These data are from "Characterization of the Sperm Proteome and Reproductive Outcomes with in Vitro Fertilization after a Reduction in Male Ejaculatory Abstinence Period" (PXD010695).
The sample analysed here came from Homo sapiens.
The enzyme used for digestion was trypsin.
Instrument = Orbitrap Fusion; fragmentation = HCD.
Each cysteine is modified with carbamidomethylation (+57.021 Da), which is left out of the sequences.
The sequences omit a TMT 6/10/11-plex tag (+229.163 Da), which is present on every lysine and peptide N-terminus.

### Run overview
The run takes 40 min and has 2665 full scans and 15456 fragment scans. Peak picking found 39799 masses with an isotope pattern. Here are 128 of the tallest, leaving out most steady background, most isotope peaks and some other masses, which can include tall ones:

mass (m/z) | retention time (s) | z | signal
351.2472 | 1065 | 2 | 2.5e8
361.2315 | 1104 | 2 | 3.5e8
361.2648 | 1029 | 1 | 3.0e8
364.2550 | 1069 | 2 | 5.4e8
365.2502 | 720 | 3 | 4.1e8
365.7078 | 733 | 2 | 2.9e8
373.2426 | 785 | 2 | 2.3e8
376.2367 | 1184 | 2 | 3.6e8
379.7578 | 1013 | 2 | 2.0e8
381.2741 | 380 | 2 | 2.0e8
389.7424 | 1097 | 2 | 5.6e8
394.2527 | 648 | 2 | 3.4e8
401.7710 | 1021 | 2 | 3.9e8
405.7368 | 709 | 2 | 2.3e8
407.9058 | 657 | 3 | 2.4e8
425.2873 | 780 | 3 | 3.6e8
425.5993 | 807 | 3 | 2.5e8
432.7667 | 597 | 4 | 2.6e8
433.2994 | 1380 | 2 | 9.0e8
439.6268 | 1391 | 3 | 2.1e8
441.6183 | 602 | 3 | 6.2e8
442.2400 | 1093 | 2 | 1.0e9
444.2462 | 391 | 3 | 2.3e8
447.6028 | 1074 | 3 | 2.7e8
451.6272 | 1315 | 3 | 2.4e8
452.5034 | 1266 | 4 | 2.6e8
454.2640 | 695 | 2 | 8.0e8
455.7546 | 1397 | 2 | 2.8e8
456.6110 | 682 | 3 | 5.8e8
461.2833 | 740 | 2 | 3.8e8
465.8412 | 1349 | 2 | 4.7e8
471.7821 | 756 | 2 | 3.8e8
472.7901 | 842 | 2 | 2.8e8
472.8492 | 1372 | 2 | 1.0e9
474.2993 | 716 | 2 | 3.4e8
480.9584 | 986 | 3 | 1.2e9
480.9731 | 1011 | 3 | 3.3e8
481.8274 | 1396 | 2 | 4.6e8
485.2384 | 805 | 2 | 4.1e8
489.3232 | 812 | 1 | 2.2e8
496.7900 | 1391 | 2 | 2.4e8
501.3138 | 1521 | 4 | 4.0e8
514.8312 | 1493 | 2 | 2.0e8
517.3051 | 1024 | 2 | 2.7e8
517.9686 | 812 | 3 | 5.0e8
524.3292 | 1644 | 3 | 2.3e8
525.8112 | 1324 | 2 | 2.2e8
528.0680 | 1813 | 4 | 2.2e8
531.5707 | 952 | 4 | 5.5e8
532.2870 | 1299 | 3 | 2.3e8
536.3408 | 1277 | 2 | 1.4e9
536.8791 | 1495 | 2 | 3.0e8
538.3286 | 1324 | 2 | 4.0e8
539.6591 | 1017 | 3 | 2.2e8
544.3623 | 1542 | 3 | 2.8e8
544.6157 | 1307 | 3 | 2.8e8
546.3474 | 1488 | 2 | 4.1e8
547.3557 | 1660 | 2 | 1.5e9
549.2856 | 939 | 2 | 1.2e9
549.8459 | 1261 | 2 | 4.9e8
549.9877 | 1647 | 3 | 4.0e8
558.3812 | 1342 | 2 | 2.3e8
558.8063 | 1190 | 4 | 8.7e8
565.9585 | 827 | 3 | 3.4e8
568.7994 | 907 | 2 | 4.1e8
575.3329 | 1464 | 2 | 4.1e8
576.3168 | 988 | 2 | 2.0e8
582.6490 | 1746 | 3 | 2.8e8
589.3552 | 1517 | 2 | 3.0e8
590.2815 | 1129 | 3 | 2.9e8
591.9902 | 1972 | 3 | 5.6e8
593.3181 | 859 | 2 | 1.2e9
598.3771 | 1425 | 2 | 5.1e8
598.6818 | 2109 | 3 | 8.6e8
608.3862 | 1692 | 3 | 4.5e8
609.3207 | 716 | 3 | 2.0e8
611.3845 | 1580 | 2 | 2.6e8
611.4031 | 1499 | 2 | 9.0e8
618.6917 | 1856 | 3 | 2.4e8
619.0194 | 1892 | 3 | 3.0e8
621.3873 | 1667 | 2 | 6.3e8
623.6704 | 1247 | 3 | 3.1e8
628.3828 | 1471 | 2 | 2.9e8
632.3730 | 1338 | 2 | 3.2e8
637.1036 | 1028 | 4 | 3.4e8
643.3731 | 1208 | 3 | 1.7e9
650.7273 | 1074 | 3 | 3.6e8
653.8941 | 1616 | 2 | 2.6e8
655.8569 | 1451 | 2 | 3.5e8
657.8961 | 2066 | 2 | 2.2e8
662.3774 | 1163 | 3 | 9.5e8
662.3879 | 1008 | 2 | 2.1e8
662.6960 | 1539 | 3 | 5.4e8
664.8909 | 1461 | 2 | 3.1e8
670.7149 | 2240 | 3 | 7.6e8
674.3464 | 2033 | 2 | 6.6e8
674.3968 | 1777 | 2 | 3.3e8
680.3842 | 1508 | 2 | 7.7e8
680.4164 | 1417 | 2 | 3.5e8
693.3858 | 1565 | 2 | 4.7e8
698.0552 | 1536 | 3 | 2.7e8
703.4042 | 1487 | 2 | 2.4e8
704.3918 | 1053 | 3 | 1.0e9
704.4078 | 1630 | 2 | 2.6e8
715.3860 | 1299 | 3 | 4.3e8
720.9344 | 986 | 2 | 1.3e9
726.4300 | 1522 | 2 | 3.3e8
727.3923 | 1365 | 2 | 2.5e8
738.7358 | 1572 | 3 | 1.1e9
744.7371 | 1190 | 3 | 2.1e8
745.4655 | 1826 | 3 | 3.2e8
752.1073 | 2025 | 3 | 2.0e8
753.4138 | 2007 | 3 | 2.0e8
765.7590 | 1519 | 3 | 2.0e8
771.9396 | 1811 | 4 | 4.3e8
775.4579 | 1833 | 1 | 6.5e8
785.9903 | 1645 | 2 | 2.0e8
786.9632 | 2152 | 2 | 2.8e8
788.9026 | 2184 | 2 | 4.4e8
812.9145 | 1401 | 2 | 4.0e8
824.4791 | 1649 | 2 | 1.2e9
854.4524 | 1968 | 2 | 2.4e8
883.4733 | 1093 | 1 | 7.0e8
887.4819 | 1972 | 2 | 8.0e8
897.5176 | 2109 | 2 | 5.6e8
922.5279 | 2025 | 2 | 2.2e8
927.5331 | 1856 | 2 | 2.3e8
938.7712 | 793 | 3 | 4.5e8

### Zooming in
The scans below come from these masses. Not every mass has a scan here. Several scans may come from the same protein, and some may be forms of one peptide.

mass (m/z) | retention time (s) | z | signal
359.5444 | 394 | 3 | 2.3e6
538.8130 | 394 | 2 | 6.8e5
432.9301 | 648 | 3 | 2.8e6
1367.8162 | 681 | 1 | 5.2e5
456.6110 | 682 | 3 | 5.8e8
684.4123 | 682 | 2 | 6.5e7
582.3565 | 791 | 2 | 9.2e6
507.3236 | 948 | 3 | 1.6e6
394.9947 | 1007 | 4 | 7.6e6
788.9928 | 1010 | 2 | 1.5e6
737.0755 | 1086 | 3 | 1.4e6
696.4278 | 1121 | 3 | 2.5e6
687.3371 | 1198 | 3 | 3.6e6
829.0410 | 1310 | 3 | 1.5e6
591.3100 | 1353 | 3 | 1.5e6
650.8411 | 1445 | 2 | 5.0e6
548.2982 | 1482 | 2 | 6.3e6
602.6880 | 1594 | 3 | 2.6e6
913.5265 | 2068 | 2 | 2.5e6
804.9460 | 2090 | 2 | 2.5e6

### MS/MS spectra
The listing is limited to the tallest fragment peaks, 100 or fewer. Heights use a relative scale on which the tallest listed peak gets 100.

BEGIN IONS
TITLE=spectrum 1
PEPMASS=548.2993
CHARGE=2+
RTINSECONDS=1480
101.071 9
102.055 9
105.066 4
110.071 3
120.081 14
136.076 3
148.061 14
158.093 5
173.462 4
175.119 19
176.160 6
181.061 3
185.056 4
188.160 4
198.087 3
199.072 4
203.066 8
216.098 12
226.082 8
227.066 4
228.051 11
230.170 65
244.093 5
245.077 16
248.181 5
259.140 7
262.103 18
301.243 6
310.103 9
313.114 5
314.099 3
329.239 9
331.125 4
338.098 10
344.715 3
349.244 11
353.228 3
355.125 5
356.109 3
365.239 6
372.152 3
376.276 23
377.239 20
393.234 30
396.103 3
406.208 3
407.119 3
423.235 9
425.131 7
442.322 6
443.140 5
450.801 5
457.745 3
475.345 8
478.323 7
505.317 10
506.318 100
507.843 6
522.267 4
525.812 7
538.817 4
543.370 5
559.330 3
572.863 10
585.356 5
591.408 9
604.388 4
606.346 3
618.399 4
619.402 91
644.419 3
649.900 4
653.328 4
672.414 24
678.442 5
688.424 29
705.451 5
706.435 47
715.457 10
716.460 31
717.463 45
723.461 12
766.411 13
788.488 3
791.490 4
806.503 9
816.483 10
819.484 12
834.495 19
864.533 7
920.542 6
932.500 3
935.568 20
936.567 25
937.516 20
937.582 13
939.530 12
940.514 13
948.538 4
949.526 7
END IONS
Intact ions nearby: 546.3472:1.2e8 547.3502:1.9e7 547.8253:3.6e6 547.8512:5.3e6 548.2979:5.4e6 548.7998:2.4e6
Identified fragments:
101.07: immonium Q
102.06: immonium E
136.08: immonium Y
148.06: y(1)
230.17: cleaved tag
244.09: y(2)-H2O
245.08: y(2)-NH3
262.10: y(2)
365.24: a(1)
372.15: y(3)-H2O
393.23: b(1)
478.32: a(2)
506.32: b(2)
591.41: a(3)
619.40: b(3)
678.44: a(4)
688.42: b(4)-H2O
706.44: b(4)
806.50: a(5)
816.48: b(5)-H2O
834.50: b(5)
920.54: a(6)
948.54: b(6)
Candidate: YLLSQNE
Match probability: 0.98
Protein: Sperm axonemal maintenance protein CFAP97D1 (CFAP97D1, B2RV13)

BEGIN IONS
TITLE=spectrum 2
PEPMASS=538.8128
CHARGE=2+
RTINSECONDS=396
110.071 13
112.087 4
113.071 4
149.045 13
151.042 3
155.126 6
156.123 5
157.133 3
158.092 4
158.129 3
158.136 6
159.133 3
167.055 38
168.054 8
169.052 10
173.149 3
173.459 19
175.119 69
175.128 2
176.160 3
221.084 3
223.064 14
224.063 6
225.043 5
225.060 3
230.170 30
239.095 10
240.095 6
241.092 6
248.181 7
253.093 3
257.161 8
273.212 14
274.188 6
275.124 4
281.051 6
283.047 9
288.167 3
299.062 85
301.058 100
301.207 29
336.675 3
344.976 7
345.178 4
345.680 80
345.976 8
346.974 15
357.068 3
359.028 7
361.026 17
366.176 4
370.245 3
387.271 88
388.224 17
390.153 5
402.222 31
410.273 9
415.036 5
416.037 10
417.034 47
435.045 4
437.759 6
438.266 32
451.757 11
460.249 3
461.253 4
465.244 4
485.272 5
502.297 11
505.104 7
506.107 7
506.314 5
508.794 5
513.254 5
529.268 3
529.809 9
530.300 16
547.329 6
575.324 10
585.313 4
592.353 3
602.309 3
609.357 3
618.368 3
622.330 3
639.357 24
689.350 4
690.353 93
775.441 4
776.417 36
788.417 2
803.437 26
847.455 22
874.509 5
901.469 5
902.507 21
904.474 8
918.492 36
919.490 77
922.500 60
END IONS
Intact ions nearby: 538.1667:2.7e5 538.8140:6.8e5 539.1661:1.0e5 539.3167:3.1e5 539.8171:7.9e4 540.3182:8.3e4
Identified fragments:
110.07: immonium H
112.09: immonium R-NH3
158.09: y(1)-NH3
175.12: y(1)
230.17: cleaved tag
253.09: internal HD
257.16: y(2)-NH3
273.21: a(1)
274.19: y(2)
275.12: internal HH
301.21: b(1)
336.68: b(4)-H2O^2+
345.68: b(4)^2+
366.18: internal HDI
370.25: y(3)-NH3
387.27: y(3)
390.15: internal HHD
402.22: b(5)^2+
410.27: a(2)
438.27: b(2)
451.76: b(6)^2+
465.24: internal HDIV
485.27: y(4)-NH3
502.30: y(4)
529.81: prec-H2O^2+
530.30: prec-NH3^2+
547.33: a(3)
575.32: b(3)
622.33: y(5)-NH3
639.36: y(5)
690.35: b(4)
775.44: a(5)
776.42: y(6)
803.44: b(5)
874.51: a(6)
902.51: b(6)
Candidate: AHHDIVR
Match probability: 0.99
Protein: WD repeat-containing protein 41 (WDR41, Q9HAD4)

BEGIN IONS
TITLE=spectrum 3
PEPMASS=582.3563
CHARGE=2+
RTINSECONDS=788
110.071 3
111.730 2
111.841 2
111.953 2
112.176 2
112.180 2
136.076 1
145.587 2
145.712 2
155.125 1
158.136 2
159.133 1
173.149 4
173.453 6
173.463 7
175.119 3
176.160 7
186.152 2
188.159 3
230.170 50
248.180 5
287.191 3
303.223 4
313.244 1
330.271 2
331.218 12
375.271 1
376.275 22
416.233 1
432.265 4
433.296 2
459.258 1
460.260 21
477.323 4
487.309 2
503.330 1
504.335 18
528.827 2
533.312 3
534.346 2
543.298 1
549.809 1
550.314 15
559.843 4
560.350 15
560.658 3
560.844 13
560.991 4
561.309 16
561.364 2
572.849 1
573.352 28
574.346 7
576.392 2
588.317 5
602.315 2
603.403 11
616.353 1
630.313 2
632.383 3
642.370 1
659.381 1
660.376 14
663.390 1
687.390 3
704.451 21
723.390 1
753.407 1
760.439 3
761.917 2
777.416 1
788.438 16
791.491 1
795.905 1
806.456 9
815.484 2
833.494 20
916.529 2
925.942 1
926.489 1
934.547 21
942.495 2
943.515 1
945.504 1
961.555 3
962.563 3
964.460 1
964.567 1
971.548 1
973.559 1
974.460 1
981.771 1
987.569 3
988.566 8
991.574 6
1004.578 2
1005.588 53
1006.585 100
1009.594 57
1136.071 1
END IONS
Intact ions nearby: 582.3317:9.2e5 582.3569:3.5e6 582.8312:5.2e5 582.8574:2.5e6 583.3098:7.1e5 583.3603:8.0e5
Identified fragments: -
Candidate: no reliable match

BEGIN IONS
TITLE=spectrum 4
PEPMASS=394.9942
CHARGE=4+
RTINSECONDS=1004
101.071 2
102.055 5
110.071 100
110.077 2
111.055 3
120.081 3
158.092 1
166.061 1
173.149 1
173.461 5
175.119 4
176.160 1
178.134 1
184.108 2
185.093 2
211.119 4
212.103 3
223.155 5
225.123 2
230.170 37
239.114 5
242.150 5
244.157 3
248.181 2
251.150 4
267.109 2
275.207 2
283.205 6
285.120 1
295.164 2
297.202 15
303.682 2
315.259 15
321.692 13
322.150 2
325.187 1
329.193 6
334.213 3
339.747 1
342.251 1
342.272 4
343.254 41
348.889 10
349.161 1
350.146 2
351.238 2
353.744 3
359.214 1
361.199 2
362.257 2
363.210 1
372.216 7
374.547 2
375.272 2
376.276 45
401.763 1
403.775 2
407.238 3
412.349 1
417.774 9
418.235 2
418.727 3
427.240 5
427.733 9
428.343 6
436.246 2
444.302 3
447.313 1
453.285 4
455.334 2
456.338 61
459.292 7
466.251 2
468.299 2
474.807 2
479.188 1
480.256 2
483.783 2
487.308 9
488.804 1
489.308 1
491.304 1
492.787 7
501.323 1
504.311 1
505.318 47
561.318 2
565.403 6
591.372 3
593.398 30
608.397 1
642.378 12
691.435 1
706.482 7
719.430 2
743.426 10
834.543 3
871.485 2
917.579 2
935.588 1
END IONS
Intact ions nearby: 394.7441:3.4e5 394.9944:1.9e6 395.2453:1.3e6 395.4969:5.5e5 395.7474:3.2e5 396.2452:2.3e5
Identified fragments:
101.07: immonium Q
102.06: immonium E
110.07: immonium H
211.12: internal TH-CO
223.16: internal LH-CO
230.17: cleaved tag
239.11: internal TH
242.15: internal IQ
244.16: y(2)-H2O^2+
251.15: internal LH
267.11: internal HE
297.20: b(3)^2+
315.26: a(1)
321.69: y(3)^2+
343.25: b(1)
353.74: b(4)^2+
363.21: y(4)-H2O^2+
372.22: y(4)^2+
374.55: y(7)^3+
376.28: y(1)
417.77: b(5)^2+
427.24: y(5)-H2O^2+
427.73: y(5)-NH3^2+
428.34: a(2)
436.25: y(5)^2+
456.34: b(2)
459.29: b(6)-H2O^2+
468.30: b(6)^2+
480.26: internal HIQT
483.78: y(6)-H2O^2+
487.31: y(2)-H2O
492.79: y(6)^2+
505.32: y(2)
561.32: y(7)^2+
565.40: a(3)
593.40: b(3)
642.38: y(3)
706.48: b(4)
743.43: y(4)
834.54: b(5)
871.49: y(5)
917.58: b(6)-H2O
935.59: b(6)
Candidate: ILHIQTHEK
Match probability: 0.99
Protein: Antiviral innate immune response receptor RIG-I (RIGI, O95786)

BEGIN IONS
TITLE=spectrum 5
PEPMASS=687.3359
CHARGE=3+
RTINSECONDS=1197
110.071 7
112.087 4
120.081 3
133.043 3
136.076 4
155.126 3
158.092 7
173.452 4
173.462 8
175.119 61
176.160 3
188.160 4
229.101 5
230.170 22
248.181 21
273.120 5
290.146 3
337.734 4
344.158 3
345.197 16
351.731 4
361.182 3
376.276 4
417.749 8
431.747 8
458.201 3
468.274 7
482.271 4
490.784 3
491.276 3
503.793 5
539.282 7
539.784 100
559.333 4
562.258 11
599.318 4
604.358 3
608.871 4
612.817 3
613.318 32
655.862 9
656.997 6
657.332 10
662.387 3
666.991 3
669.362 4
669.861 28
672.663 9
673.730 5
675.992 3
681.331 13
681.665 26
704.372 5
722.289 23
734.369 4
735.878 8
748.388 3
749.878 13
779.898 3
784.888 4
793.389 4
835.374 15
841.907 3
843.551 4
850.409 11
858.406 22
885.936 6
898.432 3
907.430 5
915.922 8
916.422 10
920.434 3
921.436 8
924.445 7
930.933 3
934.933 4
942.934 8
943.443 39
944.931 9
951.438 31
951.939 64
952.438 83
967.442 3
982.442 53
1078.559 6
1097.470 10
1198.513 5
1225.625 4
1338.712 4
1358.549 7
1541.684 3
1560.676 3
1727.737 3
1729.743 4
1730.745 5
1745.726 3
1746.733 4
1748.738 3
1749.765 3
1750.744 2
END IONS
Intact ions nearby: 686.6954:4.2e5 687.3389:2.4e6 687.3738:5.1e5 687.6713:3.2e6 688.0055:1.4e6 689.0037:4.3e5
Identified fragments:
112.09: immonium R-NH3
120.08: immonium F
133.04: immonium C(cam)
158.09: y(1)-NH3
175.12: y(1)
230.17: cleaved tag
273.12: y(2)-NH3
290.15: y(2)
344.16: y(3)-NH3
345.20: b(1)
351.73: b(2)^2+
361.18: y(3)
431.75: b(3)^2+
458.20: y(4)-NH3
482.27: b(4)^2+
539.78: b(5)^2+
562.26: y(5)
613.32: b(6)^2+
669.86: b(7)^2+
681.33: prec-H2O^3+
681.67: prec-NH3^3+
722.29: y(6)
734.37: internal KCTD
749.88: b(8)^2+
793.39: b(9)^2+
835.37: y(7)
841.91: b(10)-NH3^2+
850.41: b(10)^2+
858.41: y(12)^2+
885.94: b(11)^2+
934.93: b(12)-NH3^2+
943.44: b(12)^2+
982.44: y(8)
1078.56: b(5)
1097.47: y(9)
1198.51: y(10)
1225.63: b(6)
1338.71: b(7)
1358.55: y(11)
Candidate: DKCTDFLCSNADR
Match probability: 0.99
Protein: GLIPR1-like protein 2 (GLIPR1L2, Q4G1C9)

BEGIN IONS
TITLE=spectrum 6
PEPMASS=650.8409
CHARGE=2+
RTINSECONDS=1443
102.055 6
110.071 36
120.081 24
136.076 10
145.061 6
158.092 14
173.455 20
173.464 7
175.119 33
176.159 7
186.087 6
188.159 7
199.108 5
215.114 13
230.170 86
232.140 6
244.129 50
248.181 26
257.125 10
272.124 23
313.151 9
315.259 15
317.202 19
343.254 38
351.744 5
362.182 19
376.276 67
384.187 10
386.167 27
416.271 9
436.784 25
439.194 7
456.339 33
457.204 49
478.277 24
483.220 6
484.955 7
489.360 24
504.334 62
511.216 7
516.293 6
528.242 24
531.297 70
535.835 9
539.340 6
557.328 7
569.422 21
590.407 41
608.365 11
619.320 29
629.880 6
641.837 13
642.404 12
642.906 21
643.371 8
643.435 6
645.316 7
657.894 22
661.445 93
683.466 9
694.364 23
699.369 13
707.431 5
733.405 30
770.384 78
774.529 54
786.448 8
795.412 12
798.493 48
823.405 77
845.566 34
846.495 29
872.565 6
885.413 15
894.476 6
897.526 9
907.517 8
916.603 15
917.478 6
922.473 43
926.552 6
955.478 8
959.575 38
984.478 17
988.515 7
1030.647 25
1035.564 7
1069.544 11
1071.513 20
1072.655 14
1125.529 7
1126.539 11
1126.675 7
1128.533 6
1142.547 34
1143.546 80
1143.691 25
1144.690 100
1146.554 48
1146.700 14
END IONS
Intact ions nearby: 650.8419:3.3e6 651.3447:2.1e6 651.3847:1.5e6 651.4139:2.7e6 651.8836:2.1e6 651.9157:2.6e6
Identified fragments:
102.06: immonium E
120.08: immonium F
136.08: immonium Y
158.09: y(1)-NH3
175.12: y(1)
215.11: y(2)-NH3
230.17: cleaved tag
232.14: y(2)
317.20: b(1)
362.18: y(3)-NH3
416.27: b(2)
478.28: y(4)
531.30: b(3)
641.84: prec-H2O^2+
694.36: b(4)
770.38: y(6)
795.41: a(5)
823.41: b(5)
885.41: y(7)
894.48: a(6)
922.47: b(6)
984.48: y(8)
1069.54: b(7)
Candidate: SVDYEVFGR
Match probability: 0.99
Protein: Acylphosphatase-2 (ACYP2, P14621)

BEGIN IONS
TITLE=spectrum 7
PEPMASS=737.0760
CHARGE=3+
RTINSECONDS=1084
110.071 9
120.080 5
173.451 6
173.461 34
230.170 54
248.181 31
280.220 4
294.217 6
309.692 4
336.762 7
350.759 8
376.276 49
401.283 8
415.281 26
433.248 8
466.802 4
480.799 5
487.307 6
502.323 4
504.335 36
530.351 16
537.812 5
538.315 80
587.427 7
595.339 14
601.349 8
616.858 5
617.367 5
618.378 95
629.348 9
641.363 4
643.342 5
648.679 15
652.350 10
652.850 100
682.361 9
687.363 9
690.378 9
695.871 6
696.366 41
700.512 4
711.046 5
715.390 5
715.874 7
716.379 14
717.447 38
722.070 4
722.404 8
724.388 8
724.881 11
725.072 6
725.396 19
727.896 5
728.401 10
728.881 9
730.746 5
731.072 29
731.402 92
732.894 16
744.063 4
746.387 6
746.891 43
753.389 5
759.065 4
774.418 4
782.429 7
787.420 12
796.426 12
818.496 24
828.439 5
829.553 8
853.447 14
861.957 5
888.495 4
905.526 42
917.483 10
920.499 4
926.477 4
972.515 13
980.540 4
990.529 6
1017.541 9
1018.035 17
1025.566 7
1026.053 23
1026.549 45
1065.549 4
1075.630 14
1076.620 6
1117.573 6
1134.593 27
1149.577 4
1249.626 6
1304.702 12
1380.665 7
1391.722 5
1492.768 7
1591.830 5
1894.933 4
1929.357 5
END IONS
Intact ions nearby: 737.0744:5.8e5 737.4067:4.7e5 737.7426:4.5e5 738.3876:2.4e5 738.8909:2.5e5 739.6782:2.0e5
Identified fragments:
230.17: cleaved tag
294.22: b(1)^2+
309.69: y(3)^2+
350.76: b(2)^2+
376.28: y(1)
415.28: b(3)^2+
480.80: b(4)^2+
487.31: y(2)-NH3
504.34: y(2)
538.32: b(5)^2+
587.43: b(1)
595.34: b(6)^2+
601.35: y(3)-NH3
618.38: y(3)
652.85: b(7)^2+
687.36: b(8)-H2O^2+
696.37: b(8)^2+
700.51: b(2)
717.45: y(4)
731.07: prec-H2O^3+
731.40: prec-NH3^3+
746.89: b(9)^2+
787.42: b(10)-H2O^2+
796.43: b(10)^2+
818.50: y(5)
829.55: b(3)
853.45: b(11)^2+
888.50: y(6)-NH3
905.53: y(6)
917.48: b(12)^2+
1075.63: b(5)
1117.57: y(8)-NH3
1134.59: y(8)
1249.63: y(9)
1304.70: b(7)
1380.67: y(10)
1391.72: b(8)
1492.77: b(9)
1591.83: b(10)
Candidate: KLEMDNDSTVNQK
Match probability: 0.99
Protein: Leucine-rich repeat transmembrane protein CCDC168 (CCDC168, Q8NDH2)

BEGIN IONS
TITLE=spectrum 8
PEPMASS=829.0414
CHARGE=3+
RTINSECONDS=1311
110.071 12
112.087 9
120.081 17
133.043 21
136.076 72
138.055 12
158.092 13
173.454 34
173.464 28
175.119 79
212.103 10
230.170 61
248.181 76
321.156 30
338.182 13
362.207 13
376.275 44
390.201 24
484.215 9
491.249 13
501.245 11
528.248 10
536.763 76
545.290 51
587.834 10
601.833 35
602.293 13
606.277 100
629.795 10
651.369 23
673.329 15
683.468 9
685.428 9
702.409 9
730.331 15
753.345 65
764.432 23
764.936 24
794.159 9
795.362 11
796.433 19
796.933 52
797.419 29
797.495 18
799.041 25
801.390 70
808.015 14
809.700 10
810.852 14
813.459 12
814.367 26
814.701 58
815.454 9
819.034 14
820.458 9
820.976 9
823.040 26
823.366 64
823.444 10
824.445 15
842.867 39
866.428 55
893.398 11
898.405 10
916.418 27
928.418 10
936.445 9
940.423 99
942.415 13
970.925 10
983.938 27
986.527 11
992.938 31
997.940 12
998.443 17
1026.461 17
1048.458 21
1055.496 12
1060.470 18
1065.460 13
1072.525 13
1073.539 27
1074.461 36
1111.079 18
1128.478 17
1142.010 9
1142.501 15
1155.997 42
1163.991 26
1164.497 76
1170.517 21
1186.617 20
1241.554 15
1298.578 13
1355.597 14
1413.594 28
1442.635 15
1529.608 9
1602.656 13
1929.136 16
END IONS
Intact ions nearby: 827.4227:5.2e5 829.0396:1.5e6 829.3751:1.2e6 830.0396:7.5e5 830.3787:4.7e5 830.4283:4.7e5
Identified fragments:
112.09: immonium R-NH3
120.08: immonium F
133.04: immonium C(cam)
136.08: immonium Y
158.09: y(1)-NH3
175.12: y(1)
230.17: cleaved tag
321.16: y(2)-NH3
338.18: y(2)
362.21: a(1)
390.20: b(1)
484.22: y(3)-NH3
491.25: b(2)
501.25: y(3)
528.25: y(8)-NH3^2+
536.76: y(8)^2+
602.29: y(4)
606.28: b(3)
629.80: y(10)^2+
673.33: y(5)
730.33: y(12)^2+
753.35: b(4)
801.39: y(6)
823.04: prec-H2O^3+
823.37: prec-NH3^3+
842.87: b(12)^2+
866.43: b(5)
898.41: y(7)-H2O
916.42: y(7)
940.42: y(15)^2+
942.42: b(14)^2+
983.94: b(15)-H2O^2+
992.94: b(15)^2+
997.94: y(16)^2+
998.44: y(16)^2+ isotope
1026.46: b(6)
1048.46: y(17)^2+
1055.50: y(8)-NH3
1065.46: b(16)-H2O^2+
1072.53: y(8)
1074.46: b(16)^2+
1156.00: b(17)^2+
1170.52: y(9)-NH3
1241.55: y(10)-NH3
1298.58: b(9)
1355.60: y(11)-NH3
1413.59: b(10)
1442.64: y(12)-NH3
1602.66: y(13)-NH3
Candidate: CTDFLCSNADRDQATYYR
Match probability: 0.99
Protein: GLIPR1-like protein 2 (GLIPR1L2, Q4G1C9)

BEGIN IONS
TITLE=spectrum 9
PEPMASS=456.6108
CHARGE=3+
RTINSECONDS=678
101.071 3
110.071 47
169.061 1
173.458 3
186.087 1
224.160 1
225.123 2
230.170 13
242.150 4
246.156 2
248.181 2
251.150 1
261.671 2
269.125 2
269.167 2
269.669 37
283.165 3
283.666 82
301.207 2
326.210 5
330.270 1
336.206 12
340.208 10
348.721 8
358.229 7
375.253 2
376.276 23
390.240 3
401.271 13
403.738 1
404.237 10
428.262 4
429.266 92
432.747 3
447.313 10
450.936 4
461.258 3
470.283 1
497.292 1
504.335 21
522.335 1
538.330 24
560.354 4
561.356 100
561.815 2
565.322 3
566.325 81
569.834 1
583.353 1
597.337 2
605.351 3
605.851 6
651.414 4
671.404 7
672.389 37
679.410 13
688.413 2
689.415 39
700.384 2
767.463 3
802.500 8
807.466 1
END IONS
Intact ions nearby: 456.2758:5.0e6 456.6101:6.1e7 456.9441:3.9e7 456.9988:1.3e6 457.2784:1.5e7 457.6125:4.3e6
Identified fragments:
101.07: immonium Q
110.07: immonium H
186.09: internal QG
224.16: y(2)^2+
230.17: cleaved tag
242.15: internal LQ
251.15: internal HL
283.67: b(4)^2+
301.21: b(1)
340.21: b(5)^2+
358.23: b(2)
376.28: y(1)
401.27: a(3)
404.24: b(6)^2+
429.27: b(3)
432.75: b(7)^2+
447.31: y(2)
450.94: prec-NH3^3+
461.26: b(8)^2+
470.28: y(7)^2+
497.29: y(8)-NH3^2+
504.34: y(3)
538.33: a(4)
561.36: y(4)
566.33: b(4)
651.41: a(5)
672.39: y(5)-NH3
679.41: b(5)
689.42: y(5)
802.50: y(6)
807.47: b(6)
Candidate: AGAHLQGGAK
Match probability: 0.99
Protein: Glyceraldehyde-3-phosphate dehydrogenase (GAPDH, P04406)

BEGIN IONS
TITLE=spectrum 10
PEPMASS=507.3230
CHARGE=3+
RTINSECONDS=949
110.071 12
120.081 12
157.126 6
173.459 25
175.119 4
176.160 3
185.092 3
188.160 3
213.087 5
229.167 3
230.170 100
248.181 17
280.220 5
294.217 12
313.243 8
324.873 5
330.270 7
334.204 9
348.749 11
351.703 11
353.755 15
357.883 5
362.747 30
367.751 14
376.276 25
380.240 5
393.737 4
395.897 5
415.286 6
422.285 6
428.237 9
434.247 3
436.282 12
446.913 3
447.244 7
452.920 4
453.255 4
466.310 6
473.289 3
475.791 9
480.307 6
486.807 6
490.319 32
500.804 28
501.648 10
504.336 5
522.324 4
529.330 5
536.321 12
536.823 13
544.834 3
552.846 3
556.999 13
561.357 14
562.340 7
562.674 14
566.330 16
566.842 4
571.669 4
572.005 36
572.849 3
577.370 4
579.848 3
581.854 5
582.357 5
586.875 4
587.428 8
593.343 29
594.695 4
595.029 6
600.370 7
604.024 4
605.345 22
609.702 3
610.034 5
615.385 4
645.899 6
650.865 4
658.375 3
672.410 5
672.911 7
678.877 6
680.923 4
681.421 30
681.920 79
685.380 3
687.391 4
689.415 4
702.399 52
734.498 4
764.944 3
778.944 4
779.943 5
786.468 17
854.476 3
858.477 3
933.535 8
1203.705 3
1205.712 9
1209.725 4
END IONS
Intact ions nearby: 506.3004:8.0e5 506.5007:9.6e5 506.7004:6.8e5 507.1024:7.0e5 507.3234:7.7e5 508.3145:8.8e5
Identified fragments:
120.08: immonium F
230.17: cleaved tag
294.22: b(1)^2+
367.75: b(2)^2+
376.28: y(1)
393.74: y(5)^2+
480.31: b(4)^2+
501.65: prec-NH3^3+
504.34: y(2)
561.36: y(3)
572.85: b(6)^2+
587.43: b(1)
689.42: y(4)
734.50: b(2)
786.47: y(5)
933.54: y(6)
Candidate: KFPQGQK
Match probability: 0.90
Protein: Antiviral innate immune response receptor RIG-I (RIGI, O95786)

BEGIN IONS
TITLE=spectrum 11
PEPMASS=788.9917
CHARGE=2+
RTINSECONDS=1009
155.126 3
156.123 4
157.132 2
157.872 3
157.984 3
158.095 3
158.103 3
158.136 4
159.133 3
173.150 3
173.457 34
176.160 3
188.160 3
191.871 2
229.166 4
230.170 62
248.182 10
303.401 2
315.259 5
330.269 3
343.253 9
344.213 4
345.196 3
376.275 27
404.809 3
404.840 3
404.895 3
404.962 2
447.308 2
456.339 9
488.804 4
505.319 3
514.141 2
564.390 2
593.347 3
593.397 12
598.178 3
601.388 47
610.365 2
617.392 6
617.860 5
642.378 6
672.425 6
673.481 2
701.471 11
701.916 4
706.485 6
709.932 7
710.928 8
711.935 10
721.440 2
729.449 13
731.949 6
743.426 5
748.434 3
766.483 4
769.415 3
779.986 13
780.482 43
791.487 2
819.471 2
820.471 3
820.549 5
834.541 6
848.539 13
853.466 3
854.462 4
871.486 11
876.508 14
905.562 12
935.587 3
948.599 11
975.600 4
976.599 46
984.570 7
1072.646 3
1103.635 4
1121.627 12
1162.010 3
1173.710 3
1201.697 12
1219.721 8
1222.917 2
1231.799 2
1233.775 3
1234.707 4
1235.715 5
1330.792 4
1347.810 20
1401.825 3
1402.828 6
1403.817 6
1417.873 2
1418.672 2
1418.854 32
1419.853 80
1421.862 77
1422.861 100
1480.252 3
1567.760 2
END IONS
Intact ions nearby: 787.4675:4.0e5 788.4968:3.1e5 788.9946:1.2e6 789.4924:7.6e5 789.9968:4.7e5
Same neutral mass as scan 4, in a different charge state and at about the same time. Shared peaks include that scan's b(4), b(5), b(6), y(1), y(2), y(3), y(4) and y(5).
Identified fragments:
230.17: cleaved tag
315.26: a(1)
343.25: b(1)
376.28: y(1)
456.34: b(2)
505.32: y(2)
593.40: b(3)
617.86: y(8)^2+
642.38: y(3)
706.49: b(4)
743.43: y(4)
779.99: prec-H2O^2+
834.54: b(5)
853.47: y(5)-H2O
854.46: y(5)-NH3
871.49: y(5)
935.59: b(6)
984.57: y(6)
1072.65: b(7)
1121.63: y(7)
1201.70: b(8)
1234.71: y(8)
1235.72: y(8) isotope
Candidate: ILHIQTHEK
Match probability: 0.90
Protein: Antiviral innate immune response receptor RIG-I (RIGI, O95786)
Probably co-isolated: NKFGAPQK, charge 2, m/z 788.99; its peaks: y(3) 601.39, y(4) 672.43, b(2) 701.47, y(5) 729.45, b(3) 848.54, b(4) 905.56, b(5) 976.60, y(7) 1233.78

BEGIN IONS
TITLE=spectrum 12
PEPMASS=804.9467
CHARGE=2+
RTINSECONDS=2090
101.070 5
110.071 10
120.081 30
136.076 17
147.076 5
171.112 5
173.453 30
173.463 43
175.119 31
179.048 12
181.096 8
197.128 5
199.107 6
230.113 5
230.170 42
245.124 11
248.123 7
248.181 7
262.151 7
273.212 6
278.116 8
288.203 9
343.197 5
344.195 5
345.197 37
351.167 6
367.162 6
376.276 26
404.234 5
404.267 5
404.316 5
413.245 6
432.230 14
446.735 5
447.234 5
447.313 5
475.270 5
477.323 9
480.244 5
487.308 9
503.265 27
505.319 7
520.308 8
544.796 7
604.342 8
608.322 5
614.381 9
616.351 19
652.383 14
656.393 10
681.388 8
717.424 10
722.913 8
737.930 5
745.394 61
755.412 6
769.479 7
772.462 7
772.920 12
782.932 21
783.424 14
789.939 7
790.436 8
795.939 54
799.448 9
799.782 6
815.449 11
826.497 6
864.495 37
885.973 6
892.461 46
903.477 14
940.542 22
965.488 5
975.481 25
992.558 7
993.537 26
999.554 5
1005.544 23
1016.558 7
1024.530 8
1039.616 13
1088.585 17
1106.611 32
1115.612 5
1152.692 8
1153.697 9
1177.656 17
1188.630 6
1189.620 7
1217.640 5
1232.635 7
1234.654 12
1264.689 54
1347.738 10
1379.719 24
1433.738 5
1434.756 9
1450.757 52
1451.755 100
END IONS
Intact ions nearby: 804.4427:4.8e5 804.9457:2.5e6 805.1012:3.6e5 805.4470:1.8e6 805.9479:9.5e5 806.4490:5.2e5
Identified fragments:
101.07: immonium Q
120.08: immonium F
175.12: y(1)
230.11: internal TQ
230.17: cleaved tag
245.12: y(2)-NH3
262.15: y(2)
343.20: internal LTQ
345.20: b(1)
404.23: a(2)
432.23: b(2)
475.27: a(3)
503.27: b(3)
604.34: y(5)
616.35: b(4)
717.42: y(6)
745.39: b(5)
795.94: prec-H2O^2+
864.50: y(7)
892.46: b(6)
993.54: y(8)
1005.54: b(7)
1088.59: b(8)-H2O
1177.66: y(10)
1234.65: b(9)
1264.69: y(11)
1347.74: b(10)
1434.76: b(11)
Candidate: DSALEFLTQLSR
Match probability: 0.99
Protein: Integrator complex assembly factor BRAT1 (BRAT1, Q6PJG6)

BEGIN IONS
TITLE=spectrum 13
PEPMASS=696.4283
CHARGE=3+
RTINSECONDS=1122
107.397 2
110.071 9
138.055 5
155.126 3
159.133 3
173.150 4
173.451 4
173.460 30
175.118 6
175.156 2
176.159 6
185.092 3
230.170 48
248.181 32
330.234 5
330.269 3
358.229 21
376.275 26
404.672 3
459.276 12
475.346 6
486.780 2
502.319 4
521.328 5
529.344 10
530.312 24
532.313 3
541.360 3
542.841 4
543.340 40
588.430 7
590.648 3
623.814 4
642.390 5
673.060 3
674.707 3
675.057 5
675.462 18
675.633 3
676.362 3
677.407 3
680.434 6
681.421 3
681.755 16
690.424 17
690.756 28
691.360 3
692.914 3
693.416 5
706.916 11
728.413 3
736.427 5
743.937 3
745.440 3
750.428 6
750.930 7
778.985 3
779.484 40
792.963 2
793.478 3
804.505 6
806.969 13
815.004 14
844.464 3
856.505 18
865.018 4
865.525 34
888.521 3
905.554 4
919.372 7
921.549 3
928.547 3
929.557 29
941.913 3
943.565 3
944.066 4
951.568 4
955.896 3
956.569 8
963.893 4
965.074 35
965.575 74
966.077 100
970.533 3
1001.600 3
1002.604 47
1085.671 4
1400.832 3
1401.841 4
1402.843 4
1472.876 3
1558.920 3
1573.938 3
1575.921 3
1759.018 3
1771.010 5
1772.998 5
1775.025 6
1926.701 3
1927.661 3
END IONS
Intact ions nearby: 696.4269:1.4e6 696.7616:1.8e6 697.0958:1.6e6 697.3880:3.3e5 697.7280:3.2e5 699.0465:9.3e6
Identified fragments:
230.17: cleaved tag
330.23: a(1)
358.23: b(1)
376.28: y(1)
459.28: b(2)
475.35: y(2)
502.32: a(3)
530.31: b(3)
543.34: b(6)^2+
588.43: y(3)
642.39: b(8)^2+
675.46: y(4)
680.43: y(8)^2+
690.42: prec-H2O^3+
690.76: prec-NH3^3+
706.92: b(9)^2+
728.41: b(5)
750.43: b(10)^2+
750.93: b(10)^2+ isotope
779.48: y(10)^2+
804.51: y(5)
806.97: b(11)^2+
815.00: y(11)^2+
856.51: b(12)^2+
865.53: y(12)^2+
888.52: y(6)-NH3
905.55: y(6)
1002.60: y(7)
1085.67: b(6)
Candidate: QTAPTKPTESLVK
Match probability: 0.99
Protein: Leucine-rich repeat transmembrane protein CCDC168 (CCDC168, Q8NDH2)

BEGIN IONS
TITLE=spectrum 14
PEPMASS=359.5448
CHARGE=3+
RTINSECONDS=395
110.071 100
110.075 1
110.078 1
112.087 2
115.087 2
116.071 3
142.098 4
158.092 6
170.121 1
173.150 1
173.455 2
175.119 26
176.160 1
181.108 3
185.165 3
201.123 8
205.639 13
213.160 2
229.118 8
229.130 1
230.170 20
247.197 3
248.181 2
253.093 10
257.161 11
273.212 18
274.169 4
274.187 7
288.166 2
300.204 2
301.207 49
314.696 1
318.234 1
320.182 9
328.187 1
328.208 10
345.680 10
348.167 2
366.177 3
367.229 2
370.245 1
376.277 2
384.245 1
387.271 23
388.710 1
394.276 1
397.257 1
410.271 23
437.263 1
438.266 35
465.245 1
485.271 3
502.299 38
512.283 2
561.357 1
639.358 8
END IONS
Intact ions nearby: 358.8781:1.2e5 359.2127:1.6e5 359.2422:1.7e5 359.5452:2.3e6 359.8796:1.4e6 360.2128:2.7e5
Same neutral mass as scan 2, in a different charge state and at about the same time. The peaks in common include scan 2's b(1), b(2), b(4)^2+, y(1), y(2), y(3), y(4) and y(5).
Identified fragments:
110.07: immonium H
112.09: immonium R-NH3
158.09: y(1)-NH3
175.12: y(1)
185.17: internal IV-CO
201.12: internal DI-CO
213.16: internal IV
229.12: internal DI
230.17: cleaved tag
253.09: internal HD
257.16: y(2)-NH3
273.21: a(1)
274.19: y(2)
288.17: b(3)^2+
301.21: b(1)
320.18: y(5)^2+
328.19: internal DIV
345.68: b(4)^2+
366.18: internal HDI
370.25: y(3)-NH3
387.27: y(3)
388.71: y(6)^2+
410.27: a(2)
438.27: b(2)
465.25: internal HDIV
485.27: y(4)-NH3
502.30: y(4)
639.36: y(5)
Candidate: AHHDIVR
Match probability: 0.99
Protein: WD repeat-containing protein 41 (WDR41, Q9HAD4)

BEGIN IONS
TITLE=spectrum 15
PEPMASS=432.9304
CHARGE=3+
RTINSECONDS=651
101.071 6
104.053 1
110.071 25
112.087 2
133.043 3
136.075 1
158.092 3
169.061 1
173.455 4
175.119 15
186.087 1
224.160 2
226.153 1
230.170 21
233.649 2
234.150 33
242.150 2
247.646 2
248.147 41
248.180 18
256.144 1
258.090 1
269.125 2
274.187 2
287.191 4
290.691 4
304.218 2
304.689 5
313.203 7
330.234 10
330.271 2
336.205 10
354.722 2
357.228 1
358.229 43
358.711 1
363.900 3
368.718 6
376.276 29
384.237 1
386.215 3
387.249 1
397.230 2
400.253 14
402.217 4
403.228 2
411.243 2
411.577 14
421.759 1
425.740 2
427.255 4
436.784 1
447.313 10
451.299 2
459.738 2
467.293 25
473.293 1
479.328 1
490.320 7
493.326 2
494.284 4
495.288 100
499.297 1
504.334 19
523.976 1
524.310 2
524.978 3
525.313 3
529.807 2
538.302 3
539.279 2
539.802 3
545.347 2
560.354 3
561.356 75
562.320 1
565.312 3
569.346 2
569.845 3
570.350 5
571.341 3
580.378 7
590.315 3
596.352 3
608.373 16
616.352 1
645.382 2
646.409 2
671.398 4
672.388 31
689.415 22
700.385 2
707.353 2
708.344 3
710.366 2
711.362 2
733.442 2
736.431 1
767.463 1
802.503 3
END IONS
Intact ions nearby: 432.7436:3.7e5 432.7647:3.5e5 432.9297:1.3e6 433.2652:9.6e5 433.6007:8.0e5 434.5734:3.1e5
Compared with scan 9, the neutral mass is about 71.04 Da lighter. The peaks in common include that scan's y(1), y(2), y(2)^2+, y(3), y(4), y(5) and y(6). Shifted by that mass, divided by the ion's charge: scan 9's b(2) to 287.19 (b(1) here), b(3) to 358.23 (b(2) here), b(4) to 495.29 (b(3) here), b(4)^2+ to 248.15 (b(3)^2+ here), b(5) to 608.37 (b(4) here).
Identified fragments:
101.07: immonium Q
110.07: immonium H
158.09: internal QG-CO
186.09: internal QG
224.16: y(2)^2+
230.17: cleaved tag
242.15: internal LQ
248.15: b(3)^2+
287.19: b(1)
304.69: b(4)^2+
330.23: a(2)
358.23: b(2)
368.72: b(5)^2+
376.28: y(1)
397.23: b(6)^2+
425.74: b(7)^2+
427.26: prec-NH3^3+
447.31: y(2)
467.29: a(3)
495.29: b(3)
504.33: y(3)
561.36: y(4)
580.38: a(4)
608.37: b(4)
672.39: y(5)-NH3
689.42: y(5)
736.43: b(5)
802.50: y(6)
Candidate: GAHLQGGAK
Match probability: 0.99
Protein: Glyceraldehyde-3-phosphate dehydrogenase (GAPDH, P04406)

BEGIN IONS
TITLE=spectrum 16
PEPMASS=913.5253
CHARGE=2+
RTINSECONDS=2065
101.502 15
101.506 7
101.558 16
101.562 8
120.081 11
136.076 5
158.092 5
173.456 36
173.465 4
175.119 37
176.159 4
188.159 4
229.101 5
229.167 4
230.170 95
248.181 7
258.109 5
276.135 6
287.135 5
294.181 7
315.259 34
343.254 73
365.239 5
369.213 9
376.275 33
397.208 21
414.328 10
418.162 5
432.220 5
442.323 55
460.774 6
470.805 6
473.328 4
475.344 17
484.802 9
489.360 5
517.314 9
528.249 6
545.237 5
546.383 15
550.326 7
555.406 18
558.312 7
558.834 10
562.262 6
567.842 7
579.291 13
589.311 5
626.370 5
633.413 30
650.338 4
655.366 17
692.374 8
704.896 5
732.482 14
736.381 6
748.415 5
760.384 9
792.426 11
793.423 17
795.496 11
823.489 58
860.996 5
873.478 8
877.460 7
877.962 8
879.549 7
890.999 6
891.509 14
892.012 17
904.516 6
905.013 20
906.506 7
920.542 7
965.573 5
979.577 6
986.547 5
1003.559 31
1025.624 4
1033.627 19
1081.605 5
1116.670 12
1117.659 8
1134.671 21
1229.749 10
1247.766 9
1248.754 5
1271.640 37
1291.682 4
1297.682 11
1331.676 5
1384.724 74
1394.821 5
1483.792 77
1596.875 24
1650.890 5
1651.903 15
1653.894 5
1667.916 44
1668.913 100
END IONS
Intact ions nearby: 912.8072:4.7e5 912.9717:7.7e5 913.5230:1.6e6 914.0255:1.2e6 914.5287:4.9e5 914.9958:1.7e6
Identified fragments:
120.08: immonium F
158.09: y(1)-NH3
175.12: y(1)
230.17: cleaved tag
258.11: internal QE
276.14: internal FQ
287.14: y(2)-NH3
315.26: a(1)
343.25: b(1)
414.33: a(2)
432.22: y(3)
442.32: b(2)
555.41: b(3)
562.26: y(4)-NH3
579.29: y(4)
692.37: y(5)
793.42: y(6)
795.50: a(6)
823.49: b(6)
904.52: prec-H2O^2+
905.01: prec-NH3^2+
906.51: y(7)
920.54: b(7)
1003.56: y(8)
1033.63: b(8)
1116.67: b(9)-H2O
1134.67: b(9)
1229.75: b(10)-H2O
1247.77: b(10)
1271.64: y(11)
1384.72: y(12)
1394.82: b(11)
1483.79: y(13)
Candidate: LVINGN[Ammonia-loss]PITIFQER
Match probability: 0.35
Could also be: LVIN[Ammonia-loss]GNPITIFQER (prob. 0.35)
Same sequence; the site is what is uncertain.
Protein: Glyceraldehyde-3-phosphate dehydrogenase (GAPDH, P04406), if the peptide is right

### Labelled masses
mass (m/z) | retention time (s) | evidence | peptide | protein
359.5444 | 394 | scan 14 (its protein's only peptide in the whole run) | AHHDIVR | WDR41 (rests on one peptide)
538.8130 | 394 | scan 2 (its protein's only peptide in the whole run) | AHHDIVR | WDR41 (rests on one peptide)
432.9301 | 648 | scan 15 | GAHLQGGAK | GAPDH
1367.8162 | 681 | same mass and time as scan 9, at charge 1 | AGAHLQGGAK | GAPDH
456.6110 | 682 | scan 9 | AGAHLQGGAK | GAPDH
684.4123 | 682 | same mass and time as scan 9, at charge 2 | AGAHLQGGAK | GAPDH
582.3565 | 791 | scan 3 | unknown | -
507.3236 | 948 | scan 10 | KFPQGQK | RIGI
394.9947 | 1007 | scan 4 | ILHIQTHEK | RIGI
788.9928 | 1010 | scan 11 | ILHIQTHEK | RIGI
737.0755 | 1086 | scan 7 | KLEMDNDSTVNQK | CCDC168
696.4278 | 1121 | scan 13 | QTAPTKPTESLVK | CCDC168
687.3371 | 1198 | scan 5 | DKCTDFLCSNADR | GLIPR1L2
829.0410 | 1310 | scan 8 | CTDFLCSNADRDQATYYR | GLIPR1L2
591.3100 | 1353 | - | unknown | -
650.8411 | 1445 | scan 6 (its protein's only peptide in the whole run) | SVDYEVFGR | ACYP2 (rests on one peptide)
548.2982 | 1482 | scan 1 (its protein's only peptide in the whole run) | YLLSQNE | CFAP97D1 (rests on one peptide)
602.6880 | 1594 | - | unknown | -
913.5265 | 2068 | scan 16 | LVINGN[Ammonia-loss]PITIFQER (only a guess) | GAPDH, if the peptide is right
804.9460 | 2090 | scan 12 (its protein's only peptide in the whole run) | DSALEFLTQLSR | BRAT1 (rests on one peptide)

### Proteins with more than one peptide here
- Scans 4, 10 and 11: 2 peptides of Antiviral innate immune response receptor RIG-I (RIGI, O95786). These scans cover residues 284-290 and 780-788 of its 925 residues.
- Scans 5 and 8: 2 peptides of GLIPR1-like protein 2 (GLIPR1L2, Q4G1C9). These scans cover residues 216-235 of its 344 residues.
- Scans 7 and 13: 2 peptides of Leucine-rich repeat transmembrane protein CCDC168 (CCDC168, Q8NDH2). These scans cover residues 4736-4748 and 5952-5964 of its 7081 residues.
- Scans 9 and 15: 2 peptides of Glyceraldehyde-3-phosphate dehydrogenase (GAPDH, P04406). These scans cover residues 108-117 of its 335 residues. Scan 16 may belong here too.